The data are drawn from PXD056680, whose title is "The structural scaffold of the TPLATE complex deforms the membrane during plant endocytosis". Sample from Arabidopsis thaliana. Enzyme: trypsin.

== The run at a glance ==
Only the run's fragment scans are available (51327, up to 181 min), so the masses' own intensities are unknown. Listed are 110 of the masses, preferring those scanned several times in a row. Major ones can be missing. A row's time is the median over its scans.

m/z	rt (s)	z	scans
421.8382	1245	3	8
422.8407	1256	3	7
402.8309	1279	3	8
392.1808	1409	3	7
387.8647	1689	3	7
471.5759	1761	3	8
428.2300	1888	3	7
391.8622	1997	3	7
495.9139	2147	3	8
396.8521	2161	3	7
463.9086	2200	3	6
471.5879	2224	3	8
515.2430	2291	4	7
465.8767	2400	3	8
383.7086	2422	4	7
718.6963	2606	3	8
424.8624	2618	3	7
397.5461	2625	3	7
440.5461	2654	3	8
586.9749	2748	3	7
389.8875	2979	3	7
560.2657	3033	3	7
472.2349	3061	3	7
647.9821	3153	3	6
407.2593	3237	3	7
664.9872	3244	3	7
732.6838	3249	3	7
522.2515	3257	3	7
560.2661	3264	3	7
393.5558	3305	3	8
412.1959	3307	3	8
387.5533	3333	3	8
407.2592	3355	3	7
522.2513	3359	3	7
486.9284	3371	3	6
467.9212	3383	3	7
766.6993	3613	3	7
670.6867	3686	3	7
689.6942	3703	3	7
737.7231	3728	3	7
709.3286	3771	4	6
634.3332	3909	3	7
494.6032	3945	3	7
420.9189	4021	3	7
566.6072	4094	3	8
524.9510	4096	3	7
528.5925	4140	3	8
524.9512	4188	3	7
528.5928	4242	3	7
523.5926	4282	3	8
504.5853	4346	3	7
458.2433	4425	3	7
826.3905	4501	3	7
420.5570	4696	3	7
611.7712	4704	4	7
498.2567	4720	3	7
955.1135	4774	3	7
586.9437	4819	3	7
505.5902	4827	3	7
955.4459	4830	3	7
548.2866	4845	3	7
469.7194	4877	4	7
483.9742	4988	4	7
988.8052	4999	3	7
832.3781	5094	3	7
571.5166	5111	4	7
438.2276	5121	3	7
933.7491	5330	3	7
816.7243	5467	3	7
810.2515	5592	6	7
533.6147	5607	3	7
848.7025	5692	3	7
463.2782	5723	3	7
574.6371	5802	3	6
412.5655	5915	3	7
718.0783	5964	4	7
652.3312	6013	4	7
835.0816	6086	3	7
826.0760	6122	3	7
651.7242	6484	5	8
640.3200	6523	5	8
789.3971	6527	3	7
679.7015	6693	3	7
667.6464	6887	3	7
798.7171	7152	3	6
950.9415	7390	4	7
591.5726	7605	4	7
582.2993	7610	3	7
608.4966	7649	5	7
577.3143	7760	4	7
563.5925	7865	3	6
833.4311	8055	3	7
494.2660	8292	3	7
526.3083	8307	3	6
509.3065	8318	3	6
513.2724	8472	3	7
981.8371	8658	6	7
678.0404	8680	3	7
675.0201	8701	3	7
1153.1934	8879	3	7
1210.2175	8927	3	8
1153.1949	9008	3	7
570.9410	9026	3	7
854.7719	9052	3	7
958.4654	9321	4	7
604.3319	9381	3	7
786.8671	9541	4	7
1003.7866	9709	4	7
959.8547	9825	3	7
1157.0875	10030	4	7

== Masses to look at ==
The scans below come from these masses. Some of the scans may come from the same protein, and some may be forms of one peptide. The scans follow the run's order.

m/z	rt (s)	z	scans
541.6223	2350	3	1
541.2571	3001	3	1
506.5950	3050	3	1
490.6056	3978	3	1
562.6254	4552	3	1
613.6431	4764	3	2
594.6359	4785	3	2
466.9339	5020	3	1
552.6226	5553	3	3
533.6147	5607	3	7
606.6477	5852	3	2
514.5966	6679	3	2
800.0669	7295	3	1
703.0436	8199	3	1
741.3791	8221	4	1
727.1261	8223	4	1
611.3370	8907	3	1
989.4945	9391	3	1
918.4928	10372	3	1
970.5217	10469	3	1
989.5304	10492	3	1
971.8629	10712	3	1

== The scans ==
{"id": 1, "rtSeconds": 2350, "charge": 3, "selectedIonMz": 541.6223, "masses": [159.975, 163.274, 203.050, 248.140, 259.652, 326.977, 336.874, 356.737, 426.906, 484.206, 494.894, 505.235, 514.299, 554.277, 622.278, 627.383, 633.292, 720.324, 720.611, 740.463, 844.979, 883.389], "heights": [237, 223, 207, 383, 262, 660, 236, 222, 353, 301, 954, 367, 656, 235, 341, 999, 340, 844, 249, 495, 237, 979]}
Match: (+57.02)-KGSAILIYSQDQSR (20%) or K(+57.02)GSAILIYSQDQSR (10%) or none of these (70%)
Identified fragments, taking the likeliest candidate: b6 at 627.383, y7 at 883.389, y6 at 720.324, b5 at 514.299, b7 at 740.463, y4 at 505.235, y5 at 633.292

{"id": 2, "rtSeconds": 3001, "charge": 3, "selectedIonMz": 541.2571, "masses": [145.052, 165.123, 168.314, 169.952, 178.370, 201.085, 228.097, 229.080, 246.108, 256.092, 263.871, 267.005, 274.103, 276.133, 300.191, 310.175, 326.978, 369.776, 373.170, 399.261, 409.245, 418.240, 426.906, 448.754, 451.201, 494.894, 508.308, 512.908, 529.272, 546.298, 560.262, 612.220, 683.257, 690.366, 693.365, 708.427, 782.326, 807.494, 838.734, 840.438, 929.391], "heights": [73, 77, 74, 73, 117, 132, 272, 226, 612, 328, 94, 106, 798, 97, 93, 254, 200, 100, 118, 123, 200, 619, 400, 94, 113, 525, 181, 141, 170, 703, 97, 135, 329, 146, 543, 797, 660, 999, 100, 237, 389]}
Match: C(+57.02)QHGEAVFFQATAR (90%)
Identified fragments: y5 at 546.298, b7 at 782.326, y4 at 418.240, y6 at 693.365, b8 at 929.391, b6 at 683.257, y7 at 840.438, y5-NH3 at 529.272, b5 at 612.220

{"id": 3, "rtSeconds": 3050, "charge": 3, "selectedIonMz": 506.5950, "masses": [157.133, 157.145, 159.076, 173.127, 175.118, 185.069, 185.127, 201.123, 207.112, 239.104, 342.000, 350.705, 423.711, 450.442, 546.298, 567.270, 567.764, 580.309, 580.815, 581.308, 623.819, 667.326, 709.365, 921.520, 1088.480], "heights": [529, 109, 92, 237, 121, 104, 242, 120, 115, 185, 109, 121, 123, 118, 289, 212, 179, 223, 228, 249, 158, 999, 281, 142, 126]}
Match: ALSLEGTHYGNISR (99%)
Identified fragments: y12^2 at 667.326, a2 at 157.133, y5 at 546.298, y6 at 709.365, b2 at 185.127, internal-LS-CO at 173.127, y10^2 at 567.270, y11^2 at 623.819, y7^2 at 423.711, y1 at 175.118, internal-LS at 201.123, internal-GT at 159.076

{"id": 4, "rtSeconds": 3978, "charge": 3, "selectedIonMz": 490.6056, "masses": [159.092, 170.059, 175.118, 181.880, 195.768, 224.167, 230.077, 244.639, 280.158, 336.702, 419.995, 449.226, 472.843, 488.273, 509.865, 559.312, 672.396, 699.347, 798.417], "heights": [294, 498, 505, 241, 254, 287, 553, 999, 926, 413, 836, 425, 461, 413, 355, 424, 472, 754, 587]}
Match: RPPHALVSFGFGGK (90%)
Identified fragments: b4^2 at 244.639, b5^2 at 280.158, y7 at 699.347, y8 at 798.417, b6 at 672.396, b5 at 559.312, b6^2 at 336.702, b4 at 488.273

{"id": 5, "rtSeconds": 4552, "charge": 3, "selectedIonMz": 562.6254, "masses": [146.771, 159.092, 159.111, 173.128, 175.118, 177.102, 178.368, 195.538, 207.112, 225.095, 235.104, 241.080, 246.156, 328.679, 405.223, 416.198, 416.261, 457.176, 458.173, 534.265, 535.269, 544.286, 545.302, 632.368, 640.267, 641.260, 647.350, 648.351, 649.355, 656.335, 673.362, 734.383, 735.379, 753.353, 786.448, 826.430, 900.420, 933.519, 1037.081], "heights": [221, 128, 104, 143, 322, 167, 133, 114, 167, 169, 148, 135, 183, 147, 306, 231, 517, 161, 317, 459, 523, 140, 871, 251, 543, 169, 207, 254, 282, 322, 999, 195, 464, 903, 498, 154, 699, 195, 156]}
Match: SHVNSDIFLQEAVAR (99%)
Identified fragments: y6 at 673.362, b7 at 753.353, y5 at 545.302, b8 at 900.420, b6 at 640.267, y4 at 416.261, y7 at 786.448, y1 at 175.118, y6-NH3 at 656.335, y8 at 933.519, y2 at 246.156, b2 at 225.095

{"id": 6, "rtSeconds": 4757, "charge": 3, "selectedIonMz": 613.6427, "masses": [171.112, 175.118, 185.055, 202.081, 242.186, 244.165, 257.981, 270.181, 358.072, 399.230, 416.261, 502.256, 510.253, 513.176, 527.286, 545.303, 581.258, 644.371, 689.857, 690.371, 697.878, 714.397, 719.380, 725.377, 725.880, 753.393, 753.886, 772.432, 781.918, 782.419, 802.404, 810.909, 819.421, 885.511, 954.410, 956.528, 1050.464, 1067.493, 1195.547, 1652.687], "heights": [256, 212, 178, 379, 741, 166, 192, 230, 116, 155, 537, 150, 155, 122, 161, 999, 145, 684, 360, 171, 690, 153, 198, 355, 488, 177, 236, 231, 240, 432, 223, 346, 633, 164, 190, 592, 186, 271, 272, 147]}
Match: SNNEPH(+57.02)AFLQVEALGR (70%) or none of these (30%)
Identified fragments: y5 at 545.303, y12^2 at 697.878, y6 at 644.371, y14^2 at 819.421, y4 at 416.261, b2 at 202.081, y14-NH3^2 at 810.909, b10 at 1195.547, b9 at 1067.493, internal-LG at 171.112, y13-NH3^2 at 753.886, y7 at 772.432, y1 at 175.118, b8 at 954.410, b9-NH3 at 1050.464, b2-NH3 at 185.055, y13-H2O^2 at 753.393, y8 at 885.511, y5-H2O at 527.286, y4-NH3 at 399.230

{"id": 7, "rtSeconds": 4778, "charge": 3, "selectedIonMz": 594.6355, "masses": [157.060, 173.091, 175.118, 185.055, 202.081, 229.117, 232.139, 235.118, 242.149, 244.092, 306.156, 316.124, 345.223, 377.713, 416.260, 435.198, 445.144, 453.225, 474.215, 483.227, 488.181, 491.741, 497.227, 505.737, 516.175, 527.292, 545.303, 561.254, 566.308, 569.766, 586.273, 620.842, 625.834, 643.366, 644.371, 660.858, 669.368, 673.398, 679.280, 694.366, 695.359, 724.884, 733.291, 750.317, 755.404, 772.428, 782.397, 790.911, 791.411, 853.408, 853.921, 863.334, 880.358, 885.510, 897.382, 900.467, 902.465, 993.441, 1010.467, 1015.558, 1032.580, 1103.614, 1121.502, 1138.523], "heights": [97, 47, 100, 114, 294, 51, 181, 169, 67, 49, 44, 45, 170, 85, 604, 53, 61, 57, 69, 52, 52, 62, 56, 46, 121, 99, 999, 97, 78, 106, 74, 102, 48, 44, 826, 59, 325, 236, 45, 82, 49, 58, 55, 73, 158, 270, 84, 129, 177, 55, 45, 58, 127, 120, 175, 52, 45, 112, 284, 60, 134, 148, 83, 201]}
Match: SNNEPHAFLQVEALGR (99%)
Identified fragments: y5 at 545.303, y6 at 644.371, y4 at 416.260, y12^2 at 669.368, b2 at 202.081, b9 at 1010.467, y7 at 772.428, b10 at 1138.523, y2 at 232.139, y14^2 isotope at 791.411, b8 at 897.382, y3 at 345.223, internal-PH at 235.118, y7-NH3 at 755.404, y10 at 1103.614, y9 at 1032.580, y14^2 at 790.911, b8-NH3 at 880.358, y8 at 885.510, b2-NH3 at 185.055, b9-NH3 at 993.441, b10^2 at 569.766, y11^2 at 620.842, y1 at 175.118, y5-H2O at 527.292, b10-NH3^2 at 561.254, y7-H2O^2 at 377.713, y14-NH3^2 at 782.397, b10-NH3 at 1121.502, internal-PHAFLQ at 694.366, internal-PHAFL at 566.308, b7 at 750.317, internal-LQ at 242.149, y9-NH3 at 1015.558, y12-NH3^2 at 660.858, y13-H2O^2 at 724.884, internal-PHAF at 453.225, b9-NH3^2 at 497.227, b7-NH3 at 733.291, internal-EPHA at 435.198, internal-VE at 229.117, internal-NE at 244.092, b9^2 at 505.737, b6 at 679.280, b3 at 316.124, internal-PHA at 306.156

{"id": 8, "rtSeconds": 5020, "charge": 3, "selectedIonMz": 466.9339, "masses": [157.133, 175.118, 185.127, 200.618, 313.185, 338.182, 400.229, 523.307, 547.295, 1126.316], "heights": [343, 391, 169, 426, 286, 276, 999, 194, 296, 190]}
Match: AIQIAAGQVFPGAR (90%)
Identified fragments: y4 at 400.229, y4^2 at 200.618, y1 at 175.118, a2 at 157.133, y5 at 547.295, b3 at 313.185, b2 at 185.127

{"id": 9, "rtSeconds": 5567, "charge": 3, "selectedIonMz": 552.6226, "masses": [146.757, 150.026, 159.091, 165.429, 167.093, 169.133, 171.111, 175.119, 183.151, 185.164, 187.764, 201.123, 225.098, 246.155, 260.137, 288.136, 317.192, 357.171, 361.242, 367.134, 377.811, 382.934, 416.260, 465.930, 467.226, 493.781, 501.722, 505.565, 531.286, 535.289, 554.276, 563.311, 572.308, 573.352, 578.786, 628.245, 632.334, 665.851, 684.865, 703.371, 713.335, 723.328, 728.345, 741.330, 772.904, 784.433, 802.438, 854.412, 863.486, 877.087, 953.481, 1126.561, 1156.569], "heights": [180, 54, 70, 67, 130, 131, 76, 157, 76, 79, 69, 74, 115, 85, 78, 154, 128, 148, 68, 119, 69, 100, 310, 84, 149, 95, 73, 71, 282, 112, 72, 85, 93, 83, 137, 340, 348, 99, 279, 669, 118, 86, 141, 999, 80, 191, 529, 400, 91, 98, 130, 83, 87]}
Match: DGH(+57.02)FNILVATDVAAR (40%) or (+57.02)-DGHFNILVATDVAAR (30%) or none of these (30%)
Identified fragments, taking the likeliest candidate: b6 at 741.330, y7 at 703.371, y8 at 802.438, b7 at 854.412, y6 at 632.334, b5 at 628.245, y4 at 416.260, y5 at 531.286, y8-H2O at 784.433, y1 at 175.119, b8 at 953.481, y3 at 317.192, b3 at 367.134, a6 at 713.335, y2 at 246.155, y11-NH3^2 at 563.311, internal-VA at 171.111, b10-H2O^2 at 554.276

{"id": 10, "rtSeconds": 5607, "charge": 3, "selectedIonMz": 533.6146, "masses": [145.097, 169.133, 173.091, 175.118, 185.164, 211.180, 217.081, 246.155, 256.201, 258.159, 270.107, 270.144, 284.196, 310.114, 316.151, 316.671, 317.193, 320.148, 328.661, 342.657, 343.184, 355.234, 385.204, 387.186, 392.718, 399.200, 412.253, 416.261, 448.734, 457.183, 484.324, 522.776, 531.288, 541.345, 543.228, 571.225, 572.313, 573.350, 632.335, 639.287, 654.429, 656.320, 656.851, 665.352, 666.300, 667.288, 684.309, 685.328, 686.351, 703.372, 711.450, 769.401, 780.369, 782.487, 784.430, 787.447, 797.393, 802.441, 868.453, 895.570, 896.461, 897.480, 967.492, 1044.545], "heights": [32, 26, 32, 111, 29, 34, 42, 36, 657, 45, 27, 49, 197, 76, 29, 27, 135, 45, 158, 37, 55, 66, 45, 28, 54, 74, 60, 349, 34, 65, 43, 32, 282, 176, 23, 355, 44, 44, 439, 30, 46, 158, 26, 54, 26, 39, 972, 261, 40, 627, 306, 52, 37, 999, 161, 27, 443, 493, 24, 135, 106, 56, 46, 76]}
Match: DGHFNILVATDVAAR (99%)
Identified fragments: b6 at 684.309, y7 at 703.372, y8 at 802.441, b7 at 797.393, y6 at 632.335, b5 at 571.225, y4 at 416.261, y5 at 531.288, internal-LVA at 284.196, y8-H2O at 784.430, y3 at 317.193, y1 at 175.118, b8 at 896.461, b3 at 310.114, b7^2 at 399.200, b4 at 457.183, y7-H2O^2 at 343.184, y8-H2O^2 at 392.718, a7 at 769.401, b9 at 967.492, internal-TD at 217.081, y7-NH3 at 686.351, b6-NH3 at 667.288, b6^2 at 342.657, b7-NH3 at 780.369, y2 at 246.155, b8^2 at 448.734, internal-AT-CO at 145.097, internal-AT at 173.091, internal-TDV at 316.151, internal-VATD at 387.186, y6^2 at 316.671, b6-H2O at 666.300, a5 at 543.228

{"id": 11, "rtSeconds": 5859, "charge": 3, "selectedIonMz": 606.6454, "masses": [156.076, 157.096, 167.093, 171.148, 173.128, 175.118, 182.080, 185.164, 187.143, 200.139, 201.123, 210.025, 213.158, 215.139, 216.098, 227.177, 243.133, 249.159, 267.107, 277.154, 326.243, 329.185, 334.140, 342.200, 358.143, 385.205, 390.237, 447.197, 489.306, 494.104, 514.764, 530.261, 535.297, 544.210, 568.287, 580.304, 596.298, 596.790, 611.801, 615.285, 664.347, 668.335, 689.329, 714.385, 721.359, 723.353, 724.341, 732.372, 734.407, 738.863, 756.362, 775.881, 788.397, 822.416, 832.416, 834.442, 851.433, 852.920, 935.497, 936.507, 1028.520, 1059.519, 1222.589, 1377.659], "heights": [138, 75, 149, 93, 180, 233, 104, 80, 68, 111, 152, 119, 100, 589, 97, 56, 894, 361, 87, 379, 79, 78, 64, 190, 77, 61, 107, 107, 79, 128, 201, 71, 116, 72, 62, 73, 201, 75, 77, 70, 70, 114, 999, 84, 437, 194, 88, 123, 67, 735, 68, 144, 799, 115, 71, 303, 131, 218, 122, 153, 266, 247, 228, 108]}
Match: LEVVGEYH(+57.02)LGEFVNR (90%)
Identified fragments: y11^2 at 689.329, b2 at 243.133, y13^2 at 788.397, y12^2 at 738.863, a2 at 215.139, y6 at 721.359, y7 at 834.442, y8 at 1028.520, y1 at 175.118, y14^2 at 852.920, y9^2 at 596.298, y8^2 at 514.764, b3 at 342.200, y4 at 535.297, y11 at 1377.659, internal-VG at 157.096, internal-GEYH(+57.02) at 544.210, y5 at 664.347, internal-GEF at 334.140, internal-EVVG at 385.205

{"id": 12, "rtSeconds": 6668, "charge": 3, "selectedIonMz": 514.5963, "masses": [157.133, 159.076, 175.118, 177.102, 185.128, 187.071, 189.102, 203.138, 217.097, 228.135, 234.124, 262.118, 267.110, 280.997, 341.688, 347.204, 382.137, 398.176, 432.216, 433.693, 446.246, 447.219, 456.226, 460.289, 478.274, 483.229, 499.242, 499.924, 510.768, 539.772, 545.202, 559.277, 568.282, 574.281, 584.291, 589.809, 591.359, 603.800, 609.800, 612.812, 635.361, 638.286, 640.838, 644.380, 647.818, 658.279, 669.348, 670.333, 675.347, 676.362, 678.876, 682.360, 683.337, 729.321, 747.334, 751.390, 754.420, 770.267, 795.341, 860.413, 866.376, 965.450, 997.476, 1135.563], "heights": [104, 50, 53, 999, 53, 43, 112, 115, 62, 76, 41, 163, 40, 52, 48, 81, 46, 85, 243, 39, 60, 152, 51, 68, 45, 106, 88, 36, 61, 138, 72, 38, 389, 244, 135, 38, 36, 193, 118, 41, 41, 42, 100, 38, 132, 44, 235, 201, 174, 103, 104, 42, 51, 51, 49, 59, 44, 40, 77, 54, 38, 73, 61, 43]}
Match: (+57.02)-FGLGLHLYHEDAL (85%) or none of these (15%)
Identified fragments: a1 at 177.102, b4 at 432.216, y12^2 at 669.348, b11^2 at 670.333, b10-H2O^2 at 603.800, b2 at 262.118, y10^2 at 584.291, y2 at 203.138, y11^2 at 640.838, y8^2 at 499.242, a3 at 347.204, internal-GLG at 228.135, internal-YHED at 545.202, y8 at 997.476, y7 at 860.413, y2-H2O at 185.128, y6-H2O at 729.321, internal-DA-CO at 159.076, y6 at 747.334, b6^2 at 341.688, internal-HED at 382.137, internal-DA at 187.071, b6 at 682.360, b10^2 at 612.812, a2 at 234.124, internal-HE at 267.110

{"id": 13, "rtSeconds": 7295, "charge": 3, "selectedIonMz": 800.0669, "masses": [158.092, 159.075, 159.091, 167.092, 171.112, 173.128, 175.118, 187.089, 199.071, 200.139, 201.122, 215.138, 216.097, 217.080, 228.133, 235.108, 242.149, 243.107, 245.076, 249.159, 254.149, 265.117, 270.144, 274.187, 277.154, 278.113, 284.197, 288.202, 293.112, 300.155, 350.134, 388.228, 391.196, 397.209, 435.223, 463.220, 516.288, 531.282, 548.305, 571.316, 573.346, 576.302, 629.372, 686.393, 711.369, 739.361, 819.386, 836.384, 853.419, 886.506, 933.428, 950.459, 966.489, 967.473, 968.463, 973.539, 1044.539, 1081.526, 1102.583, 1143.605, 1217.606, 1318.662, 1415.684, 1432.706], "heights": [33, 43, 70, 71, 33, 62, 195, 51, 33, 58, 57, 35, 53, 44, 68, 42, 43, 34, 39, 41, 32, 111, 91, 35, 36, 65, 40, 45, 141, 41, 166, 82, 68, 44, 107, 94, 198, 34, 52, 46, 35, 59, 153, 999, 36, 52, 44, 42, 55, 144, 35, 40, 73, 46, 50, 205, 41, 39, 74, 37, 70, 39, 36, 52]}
Match: YEGILYNINTDESSIGLQNVR (99%)
Identified fragments: y6 at 686.393, y9 at 973.539, y4 at 516.288, y1 at 175.118, b3 at 350.134, y5 at 629.372, y8 at 886.506, b2 at 293.112, a2 at 265.117, a4 at 435.223, b4 at 463.220, y3 at 388.228, y10 at 1102.583, b8 at 966.489, y11 at 1217.606, internal-NI at 228.133, internal-LYN at 391.196, internal-YN at 278.113, internal-SI-CO at 173.128, b5 at 576.302, internal-NI-CO at 200.139, internal-SI at 201.122, internal-NT at 216.097, y13 at 1432.706, a5 at 548.305, b6 at 739.361, internal-TD at 217.080, internal-LQ at 242.149, b7-NH3 at 836.384, y19-H2O^2 at 1044.539, internal-LY-CO at 249.159, internal-EGI at 300.155, internal-GIL at 284.197, y12 at 1318.662, internal-DE at 245.076, y13-NH3 at 1415.684, a6 at 711.369, internal-LY at 277.154, y2 at 274.187, internal-QN at 243.107, internal-GI at 171.112, internal-TD-H2O at 199.071, y1-NH3 at 158.092

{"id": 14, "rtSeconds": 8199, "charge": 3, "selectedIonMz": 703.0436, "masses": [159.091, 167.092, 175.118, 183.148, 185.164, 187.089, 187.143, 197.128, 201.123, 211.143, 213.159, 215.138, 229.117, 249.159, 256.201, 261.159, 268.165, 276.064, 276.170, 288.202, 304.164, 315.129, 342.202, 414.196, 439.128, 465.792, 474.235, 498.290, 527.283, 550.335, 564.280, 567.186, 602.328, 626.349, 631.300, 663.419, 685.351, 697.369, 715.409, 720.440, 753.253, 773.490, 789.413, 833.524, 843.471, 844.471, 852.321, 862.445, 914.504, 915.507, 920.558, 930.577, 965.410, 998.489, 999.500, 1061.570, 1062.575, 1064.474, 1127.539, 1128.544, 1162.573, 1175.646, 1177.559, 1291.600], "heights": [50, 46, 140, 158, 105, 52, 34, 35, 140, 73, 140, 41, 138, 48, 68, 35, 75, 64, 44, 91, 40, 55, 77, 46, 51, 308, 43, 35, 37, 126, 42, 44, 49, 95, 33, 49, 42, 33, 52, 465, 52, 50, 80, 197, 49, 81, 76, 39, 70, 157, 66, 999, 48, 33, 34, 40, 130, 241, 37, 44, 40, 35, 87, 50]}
Match: VIVGEQYC(+57.02)DIPLGLYVIR (99%)
Identified fragments: y8 at 930.577, y6 at 720.440, y8^2 at 465.792, b9 at 1064.474, y7 at 833.524, internal-IP-CO at 183.148, internal-DI-CO at 201.123, b2 at 213.159, y1 at 175.118, internal-DI at 229.117, y4 at 550.335, a2 at 185.164, b6 at 626.349, y2 at 288.202, b10 at 1177.559, b7 at 789.413, internal-PLG at 268.165, internal-IP at 211.143, internal-C(+57.02)D at 276.064, internal-GEQ at 315.129, internal-YC(+57.02)D at 439.128, y5 at 663.419, internal-VGEQ at 414.196, internal-QYC(+57.02)D at 567.186, b5 at 498.290, prec-NH3^3 at 697.369

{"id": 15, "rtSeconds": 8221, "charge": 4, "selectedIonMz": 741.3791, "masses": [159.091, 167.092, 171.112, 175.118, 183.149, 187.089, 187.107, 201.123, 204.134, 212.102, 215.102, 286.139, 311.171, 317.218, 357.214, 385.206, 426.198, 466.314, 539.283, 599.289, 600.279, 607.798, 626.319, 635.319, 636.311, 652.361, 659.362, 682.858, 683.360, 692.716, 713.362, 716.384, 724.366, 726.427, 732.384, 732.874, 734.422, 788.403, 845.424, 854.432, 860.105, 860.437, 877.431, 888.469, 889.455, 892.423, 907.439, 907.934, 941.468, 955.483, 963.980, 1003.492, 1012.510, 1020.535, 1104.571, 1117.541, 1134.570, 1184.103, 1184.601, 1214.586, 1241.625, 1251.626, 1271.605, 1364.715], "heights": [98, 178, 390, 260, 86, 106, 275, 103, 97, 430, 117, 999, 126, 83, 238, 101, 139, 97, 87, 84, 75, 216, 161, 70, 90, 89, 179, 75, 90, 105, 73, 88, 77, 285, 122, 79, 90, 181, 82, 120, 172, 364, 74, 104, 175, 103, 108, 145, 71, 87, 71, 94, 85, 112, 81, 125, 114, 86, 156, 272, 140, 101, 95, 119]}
Match: GLDVPNVDLIIH(+57.02)YELPNNTETFVHR (60%) or GLDVPNVDLIIHYE(+57.02)LPNNTETFVHR (15%) or none of these (25%)
Identified fragments, taking the likeliest candidate: b3 at 286.139, b2 at 171.112, y21^3 isotope at 860.437, y10 at 1214.586, y1 at 175.118, a4 at 357.214, y10^2 at 607.798, y6 at 788.403, y5 at 659.362, y7 at 889.455, y21^3 at 860.105, y19^2 isotope at 1184.601, y14^2 isotope at 907.934, internal-DVPN at 426.198, internal-VPN at 311.171, y9 at 1117.541, y18^2 at 1134.570, y14^2 at 907.439, b4 at 385.206, y8 at 1003.492, internal-PNVDLI at 652.361, internal-PNVDL at 539.283, y19^2 at 1184.103, y10-NH3^2 at 599.289, internal-IH(+57.02)YE at 600.279, y15^2 at 963.980

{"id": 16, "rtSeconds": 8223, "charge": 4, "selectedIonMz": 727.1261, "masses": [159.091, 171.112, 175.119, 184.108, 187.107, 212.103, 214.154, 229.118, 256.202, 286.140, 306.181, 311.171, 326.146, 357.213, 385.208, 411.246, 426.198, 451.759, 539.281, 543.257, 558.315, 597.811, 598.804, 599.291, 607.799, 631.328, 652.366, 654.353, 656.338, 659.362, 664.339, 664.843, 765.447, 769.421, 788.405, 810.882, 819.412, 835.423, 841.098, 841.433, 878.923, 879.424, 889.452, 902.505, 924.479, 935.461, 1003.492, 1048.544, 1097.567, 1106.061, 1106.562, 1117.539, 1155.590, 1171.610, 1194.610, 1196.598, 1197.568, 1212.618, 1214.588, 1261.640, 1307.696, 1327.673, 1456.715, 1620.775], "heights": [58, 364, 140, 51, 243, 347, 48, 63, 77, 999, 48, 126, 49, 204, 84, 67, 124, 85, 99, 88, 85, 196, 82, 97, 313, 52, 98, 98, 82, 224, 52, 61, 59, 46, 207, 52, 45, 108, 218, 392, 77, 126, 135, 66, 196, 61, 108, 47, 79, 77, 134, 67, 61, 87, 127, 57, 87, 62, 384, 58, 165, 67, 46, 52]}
Match: GLDVPNVDLIIHYELPNNTETFVHR (99%)
Identified fragments: b3 at 286.140, y21^3 isotope at 841.433, y10 at 1214.588, b2 at 171.112, internal-PN at 212.103, y10^2 at 607.799, y5 at 659.362, y21^3 at 841.098, y6 at 788.405, a4 at 357.213, y1 at 175.119, y7 at 889.452, y18^2 isotope at 1106.562, internal-VPN at 311.171, y14^2 isotope at 879.424, internal-DVPN at 426.198, y8 at 1003.492, internal-PNVDL at 539.281, internal-PNVDLI at 652.366, y10-NH3^2 at 599.291, internal-IHYE at 543.257, y10-NH3 at 1197.568, y4 at 558.315, b4 at 385.208, y18^2 at 1106.061, y14^2 at 878.923, y9 at 1117.539, y11 at 1327.673, y3 at 411.246, internal-LD at 229.118, y20^2 at 1212.618, y11^2 isotope at 664.843, y19^2 at 1155.590, y15^2 at 935.461, y11^2 at 664.339, internal-PN-CO at 184.108, internal-PNN at 326.146, y17^2 at 1048.544, y12 at 1456.715

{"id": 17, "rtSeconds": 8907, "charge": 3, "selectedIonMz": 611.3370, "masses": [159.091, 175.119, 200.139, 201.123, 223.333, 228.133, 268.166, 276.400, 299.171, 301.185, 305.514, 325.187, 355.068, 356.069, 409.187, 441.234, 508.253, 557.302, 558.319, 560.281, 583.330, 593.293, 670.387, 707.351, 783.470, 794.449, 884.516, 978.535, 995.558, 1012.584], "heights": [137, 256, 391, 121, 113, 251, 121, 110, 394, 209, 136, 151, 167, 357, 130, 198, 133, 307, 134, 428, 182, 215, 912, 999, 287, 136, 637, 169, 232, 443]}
Match: (+57.02)-VAAFNFLQTLLQQGPK (40%) or none of these (60%)
Identified fragments: b6 at 707.351, y6 at 670.387, y8 at 884.516, y9 at 1012.584, b5 at 560.281, b3 at 299.171, a2 at 200.139, y5 at 557.302, y7 at 783.470, b2 at 228.133, y9-NH3 at 995.558, y3 at 301.185, internal-FNF at 409.187

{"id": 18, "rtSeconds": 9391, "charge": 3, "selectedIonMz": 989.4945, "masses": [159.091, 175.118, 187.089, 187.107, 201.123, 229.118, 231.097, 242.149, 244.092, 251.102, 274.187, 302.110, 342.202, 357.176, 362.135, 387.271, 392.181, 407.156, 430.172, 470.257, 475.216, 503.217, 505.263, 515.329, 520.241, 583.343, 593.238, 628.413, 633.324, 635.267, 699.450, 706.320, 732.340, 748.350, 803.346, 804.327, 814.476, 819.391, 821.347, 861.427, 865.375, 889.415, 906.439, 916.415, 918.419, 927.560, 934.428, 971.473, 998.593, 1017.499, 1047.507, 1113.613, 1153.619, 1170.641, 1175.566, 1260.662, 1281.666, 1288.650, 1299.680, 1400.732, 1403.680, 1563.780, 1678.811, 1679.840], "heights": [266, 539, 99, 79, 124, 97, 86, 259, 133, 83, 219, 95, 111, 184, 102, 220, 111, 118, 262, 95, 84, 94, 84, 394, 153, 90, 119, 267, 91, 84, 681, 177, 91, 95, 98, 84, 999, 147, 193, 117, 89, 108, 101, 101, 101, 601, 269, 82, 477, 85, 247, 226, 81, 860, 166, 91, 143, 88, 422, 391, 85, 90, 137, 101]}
Match: WDQYLDLLQLDYTEGDALDALQLVR (99%)
Identified fragments: y7 at 814.476, y11 at 1170.641, y6 at 699.450, y8 at 927.560, y1 at 175.118, y9 at 998.593, y12 at 1299.680, y4 at 515.329, y13 at 1400.732, b7 at 934.428, y5 at 628.413, imm(W) at 159.091, b3 at 430.172, internal-LQ at 242.149, b8 at 1047.507, y10 at 1113.613, y3 at 387.271, y2 at 274.187, b6 at 821.347, internal-QLD at 357.176, b5 at 706.320, b9 at 1175.566, internal-DQYL at 520.241, y12-H2O at 1281.666, y15 at 1678.811, internal-DQ at 244.092, internal-LD-CO at 201.123, b4 at 593.238, internal-DQY at 407.156, internal-LDL at 342.202, internal-YLD at 392.181, b7-H2O at 916.415, a7 at 906.439, b6-H2O at 803.346, internal-LD at 229.118, internal-DLLQ at 470.257, b2 at 302.110, y22-NH3^2 at 1260.662, y14 at 1563.780, b10 at 1288.650, internal-TE at 231.097, b11 at 1403.680, internal-YLDL at 505.263, b6-NH3 at 804.327, y11-NH3 at 1153.619

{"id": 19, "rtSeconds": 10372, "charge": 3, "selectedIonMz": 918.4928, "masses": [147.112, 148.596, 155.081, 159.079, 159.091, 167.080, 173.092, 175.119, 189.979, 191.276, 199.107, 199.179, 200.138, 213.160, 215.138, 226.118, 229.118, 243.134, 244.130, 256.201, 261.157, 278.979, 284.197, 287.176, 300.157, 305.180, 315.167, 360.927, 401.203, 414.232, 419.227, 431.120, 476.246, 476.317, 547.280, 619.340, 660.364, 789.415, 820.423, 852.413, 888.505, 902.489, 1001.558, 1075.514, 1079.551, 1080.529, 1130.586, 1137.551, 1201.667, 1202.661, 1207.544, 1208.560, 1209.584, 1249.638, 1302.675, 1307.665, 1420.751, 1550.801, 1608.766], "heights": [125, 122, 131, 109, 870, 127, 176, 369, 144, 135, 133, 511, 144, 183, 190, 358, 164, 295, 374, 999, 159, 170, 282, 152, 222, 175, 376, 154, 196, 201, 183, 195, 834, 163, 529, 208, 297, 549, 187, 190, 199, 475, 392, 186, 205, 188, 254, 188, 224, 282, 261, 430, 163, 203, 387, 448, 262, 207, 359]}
Match: ATAAVYTAAILEYLTAEVLELAGNASK (99%)
Identified fragments: y5 at 476.246, y8 at 789.415, y6 at 547.280, y9 at 902.489, y10 at 1001.558, y13 at 1302.675, b4 at 315.167, b3 at 244.130, b3-H2O at 226.118, y7 at 660.364, y11 at 1130.586, b5 at 414.232, internal-TAEV at 401.203, b9 at 820.423, y4 at 419.227, b2 at 173.092, y3 at 305.180, y3-H2O at 287.176, b2-H2O at 155.081, y1 at 147.112

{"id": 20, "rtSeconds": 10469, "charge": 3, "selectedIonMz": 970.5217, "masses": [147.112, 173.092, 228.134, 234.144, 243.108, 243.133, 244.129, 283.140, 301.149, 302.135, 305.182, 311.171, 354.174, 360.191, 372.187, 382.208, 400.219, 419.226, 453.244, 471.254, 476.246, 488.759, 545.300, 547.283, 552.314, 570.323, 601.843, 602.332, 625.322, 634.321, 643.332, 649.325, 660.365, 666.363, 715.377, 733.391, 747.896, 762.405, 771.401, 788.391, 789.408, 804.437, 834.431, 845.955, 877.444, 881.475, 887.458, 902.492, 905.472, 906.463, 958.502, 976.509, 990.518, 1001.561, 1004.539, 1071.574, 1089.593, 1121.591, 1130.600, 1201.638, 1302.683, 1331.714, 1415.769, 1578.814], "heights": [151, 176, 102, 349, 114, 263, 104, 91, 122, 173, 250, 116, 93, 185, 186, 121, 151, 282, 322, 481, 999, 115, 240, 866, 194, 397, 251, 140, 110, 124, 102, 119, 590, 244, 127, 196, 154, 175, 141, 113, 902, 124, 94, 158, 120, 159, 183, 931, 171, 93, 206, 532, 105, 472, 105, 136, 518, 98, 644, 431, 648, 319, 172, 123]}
Compared with scan 19, this peptide measures about 156.09 Da heavier. Shared peaks include that scan's y5, y6, y7, y8, y9, y10, y11 and y13. Moved by the same mass: scan 19's b3 to 400.219 (b5 here), b4 to 471.254 (b6 here), b5 to 570.323 (b7 here), b9 to 976.509 (b11 here).
Match: VGATAAVYTAAILEYLTAEVLELAGNASK (99%)
Identified fragments: y5 at 476.246, y9 at 902.492, y8 at 789.408, y6 at 547.283, y13 at 1302.683, y11 at 1130.600, y7 at 660.365, b11 at 976.509, b12 at 1089.593, b6 at 471.254, y10 at 1001.561, y12 at 1201.638, b7 at 570.323, y2 at 234.144, b6-H2O at 453.244, b14 at 1331.714, y4 at 419.226, internal-LE at 243.133, y3 at 305.182, b11-H2O at 958.502, b8 at 733.391, b7-H2O at 552.314, b10-H2O at 887.458, internal-AT at 173.092, internal-TAE at 302.135, y14 at 1415.769, b10 at 905.472, b5 at 400.219, y1 at 147.112, y8-H2O at 771.401, b12-H2O at 1071.574, b8-H2O at 715.377, internal-GATA at 301.149, b5-H2O at 382.208, b4-H2O at 311.171, internal-AGN at 243.108, internal-ATA at 244.129, b3 at 228.134, b9 at 834.431

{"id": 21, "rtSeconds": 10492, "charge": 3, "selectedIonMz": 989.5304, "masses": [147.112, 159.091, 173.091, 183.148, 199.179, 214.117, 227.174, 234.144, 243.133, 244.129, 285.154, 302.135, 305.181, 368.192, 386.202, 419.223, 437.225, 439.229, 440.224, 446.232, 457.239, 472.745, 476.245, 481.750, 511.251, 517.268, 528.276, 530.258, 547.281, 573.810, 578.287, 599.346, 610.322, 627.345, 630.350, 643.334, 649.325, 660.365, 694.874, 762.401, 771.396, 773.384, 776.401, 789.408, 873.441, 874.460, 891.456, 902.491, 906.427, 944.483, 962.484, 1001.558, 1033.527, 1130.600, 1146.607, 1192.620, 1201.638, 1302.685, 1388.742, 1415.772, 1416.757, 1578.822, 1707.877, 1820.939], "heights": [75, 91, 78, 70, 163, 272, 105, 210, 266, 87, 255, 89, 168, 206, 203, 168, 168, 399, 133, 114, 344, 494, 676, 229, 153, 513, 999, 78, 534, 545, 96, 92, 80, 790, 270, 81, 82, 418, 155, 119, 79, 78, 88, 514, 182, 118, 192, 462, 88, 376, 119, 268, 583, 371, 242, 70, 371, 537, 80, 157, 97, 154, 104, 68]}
Match: none found

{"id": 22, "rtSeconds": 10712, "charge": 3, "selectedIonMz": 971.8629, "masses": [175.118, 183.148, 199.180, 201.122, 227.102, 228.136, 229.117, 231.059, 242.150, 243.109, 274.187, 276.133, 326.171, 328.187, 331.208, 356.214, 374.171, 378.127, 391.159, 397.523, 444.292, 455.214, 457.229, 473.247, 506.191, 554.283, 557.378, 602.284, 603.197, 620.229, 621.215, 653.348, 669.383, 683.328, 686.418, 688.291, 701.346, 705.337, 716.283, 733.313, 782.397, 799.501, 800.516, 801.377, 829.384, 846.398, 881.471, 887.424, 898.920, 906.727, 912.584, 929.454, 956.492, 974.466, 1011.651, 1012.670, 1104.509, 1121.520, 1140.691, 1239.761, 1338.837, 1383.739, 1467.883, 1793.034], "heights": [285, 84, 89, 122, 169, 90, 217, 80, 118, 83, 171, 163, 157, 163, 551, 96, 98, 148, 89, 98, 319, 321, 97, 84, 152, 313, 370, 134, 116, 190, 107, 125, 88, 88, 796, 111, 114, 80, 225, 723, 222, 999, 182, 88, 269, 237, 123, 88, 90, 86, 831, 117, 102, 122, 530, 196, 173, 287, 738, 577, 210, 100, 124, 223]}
Match: DDFQNLIQFPEVEVVEVLLEIIGVR (99%)
Identified fragments: y7 at 799.501, y8 at 912.584, y6 at 686.418, y10 at 1140.691, b6 at 733.313, y11 at 1239.761, y3 at 331.208, y9 at 1011.651, y5 at 557.378, internal-PEVE at 455.214, y4 at 444.292, internal-PEVEV at 554.283, b9 at 1121.520, y1 at 175.118, b7 at 846.398, b6-NH3 at 716.283, y16 at 1793.034, internal-EV at 229.117, y12 at 1338.837, b5 at 620.229, b9-NH3 at 1104.509, y2 at 274.187, internal-PE at 227.102, internal-VEV at 328.187, internal-FQ at 276.133, internal-PEV at 326.171, b4 at 506.191, b3 at 378.127, internal-PEVEVV at 653.348, y13 at 1467.883, internal-EV-CO at 201.122, b8 at 974.466, internal-IQ at 242.150, b5-NH3 at 603.197, internal-FPE at 374.171, internal-EVEV at 457.229, internal-NL at 228.136, internal-DFQ at 391.159, y6-NH3 at 669.383, internal-QN at 243.109, b2 at 231.059

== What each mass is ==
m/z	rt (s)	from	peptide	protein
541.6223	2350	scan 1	(+57.02)-KGSAILIYSQDQSR (only a guess)	RH53, if the peptide is right
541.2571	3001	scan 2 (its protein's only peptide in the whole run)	C(+57.02)QHGEAVFFQATAR	NRPB9B (rests on one peptide)
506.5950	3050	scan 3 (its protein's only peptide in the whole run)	ALSLEGTHYGNISR	SUVR2 (rests on one peptide)
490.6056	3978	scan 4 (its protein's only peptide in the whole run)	RPPHALVSFGFGGK	MAG5 (rests on one peptide)
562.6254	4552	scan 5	SHVNSDIFLQEAVAR	GRDP1
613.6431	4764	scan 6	SNNEPH(+57.02)AFLQVEALGR (uncertain)	PAT1, if the peptide is right
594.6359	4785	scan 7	SNNEPHAFLQVEALGR	PAT1
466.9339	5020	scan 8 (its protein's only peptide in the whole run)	AIQIAAGQVFPGAR	FRS3 (rests on one peptide)
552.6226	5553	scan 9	DGH(+57.02)FNILVATDVAAR (only a guess)	RH53, if the peptide is right
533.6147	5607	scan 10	DGHFNILVATDVAAR	RH53
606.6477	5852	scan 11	LEVVGEYH(+57.02)LGEFVNR	DDB1A
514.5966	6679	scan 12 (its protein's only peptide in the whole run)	(+57.02)-FGLGLHLYHEDAL	RAD52-1 (rests on one peptide)
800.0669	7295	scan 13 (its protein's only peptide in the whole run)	YEGILYNINTDESSIGLQNVR	DCP5 (rests on one peptide)
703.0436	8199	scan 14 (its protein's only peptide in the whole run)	VIVGEQYC(+57.02)DIPLGLYVIR	LSM1B (rests on one peptide)
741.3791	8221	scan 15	GLDVPNVDLIIH(+57.02)YELPNNTETFVHR (uncertain)	RH53, if the peptide is right
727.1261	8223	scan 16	GLDVPNVDLIIHYELPNNTETFVHR	RH53
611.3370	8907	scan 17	(+57.02)-VAAFNFLQTLLQQGPK (only a guess)	CLASP, if the peptide is right
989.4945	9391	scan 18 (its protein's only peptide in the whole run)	WDQYLDLLQLDYTEGDALDALQLVR	NRPB10 (rests on one peptide)
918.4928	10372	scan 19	ATAAVYTAAILEYLTAEVLELAGNASK	At1g52740
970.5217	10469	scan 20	VGATAAVYTAAILEYLTAEVLELAGNASK	At1g52740
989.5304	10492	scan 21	unknown	-
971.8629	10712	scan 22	DDFQNLIQFPEVEVVEVLLEIIGVR	GRDP1

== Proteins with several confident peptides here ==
- Scans 5 and 22: 2 peptides of Glycine-rich domain-containing protein 1 (GRDP1, Q9ZQ47). These scans cover residues 184-198 and 317-341 of its 819 residues.
- Scans 10 and 16: 2 peptides of DEAD-box ATP-dependent RNA helicase 53, mitochondrial (RH53, Q9LUW5). These scans cover residues 396-435 of its 616 residues. Scans 1, 9 and 15 may belong here too.
- Scans 19 and 20: 2 peptides of Probable histone H2A variant 3 (At1g52740, Q9C944). These scans cover residues 56-84 of its 134 residues.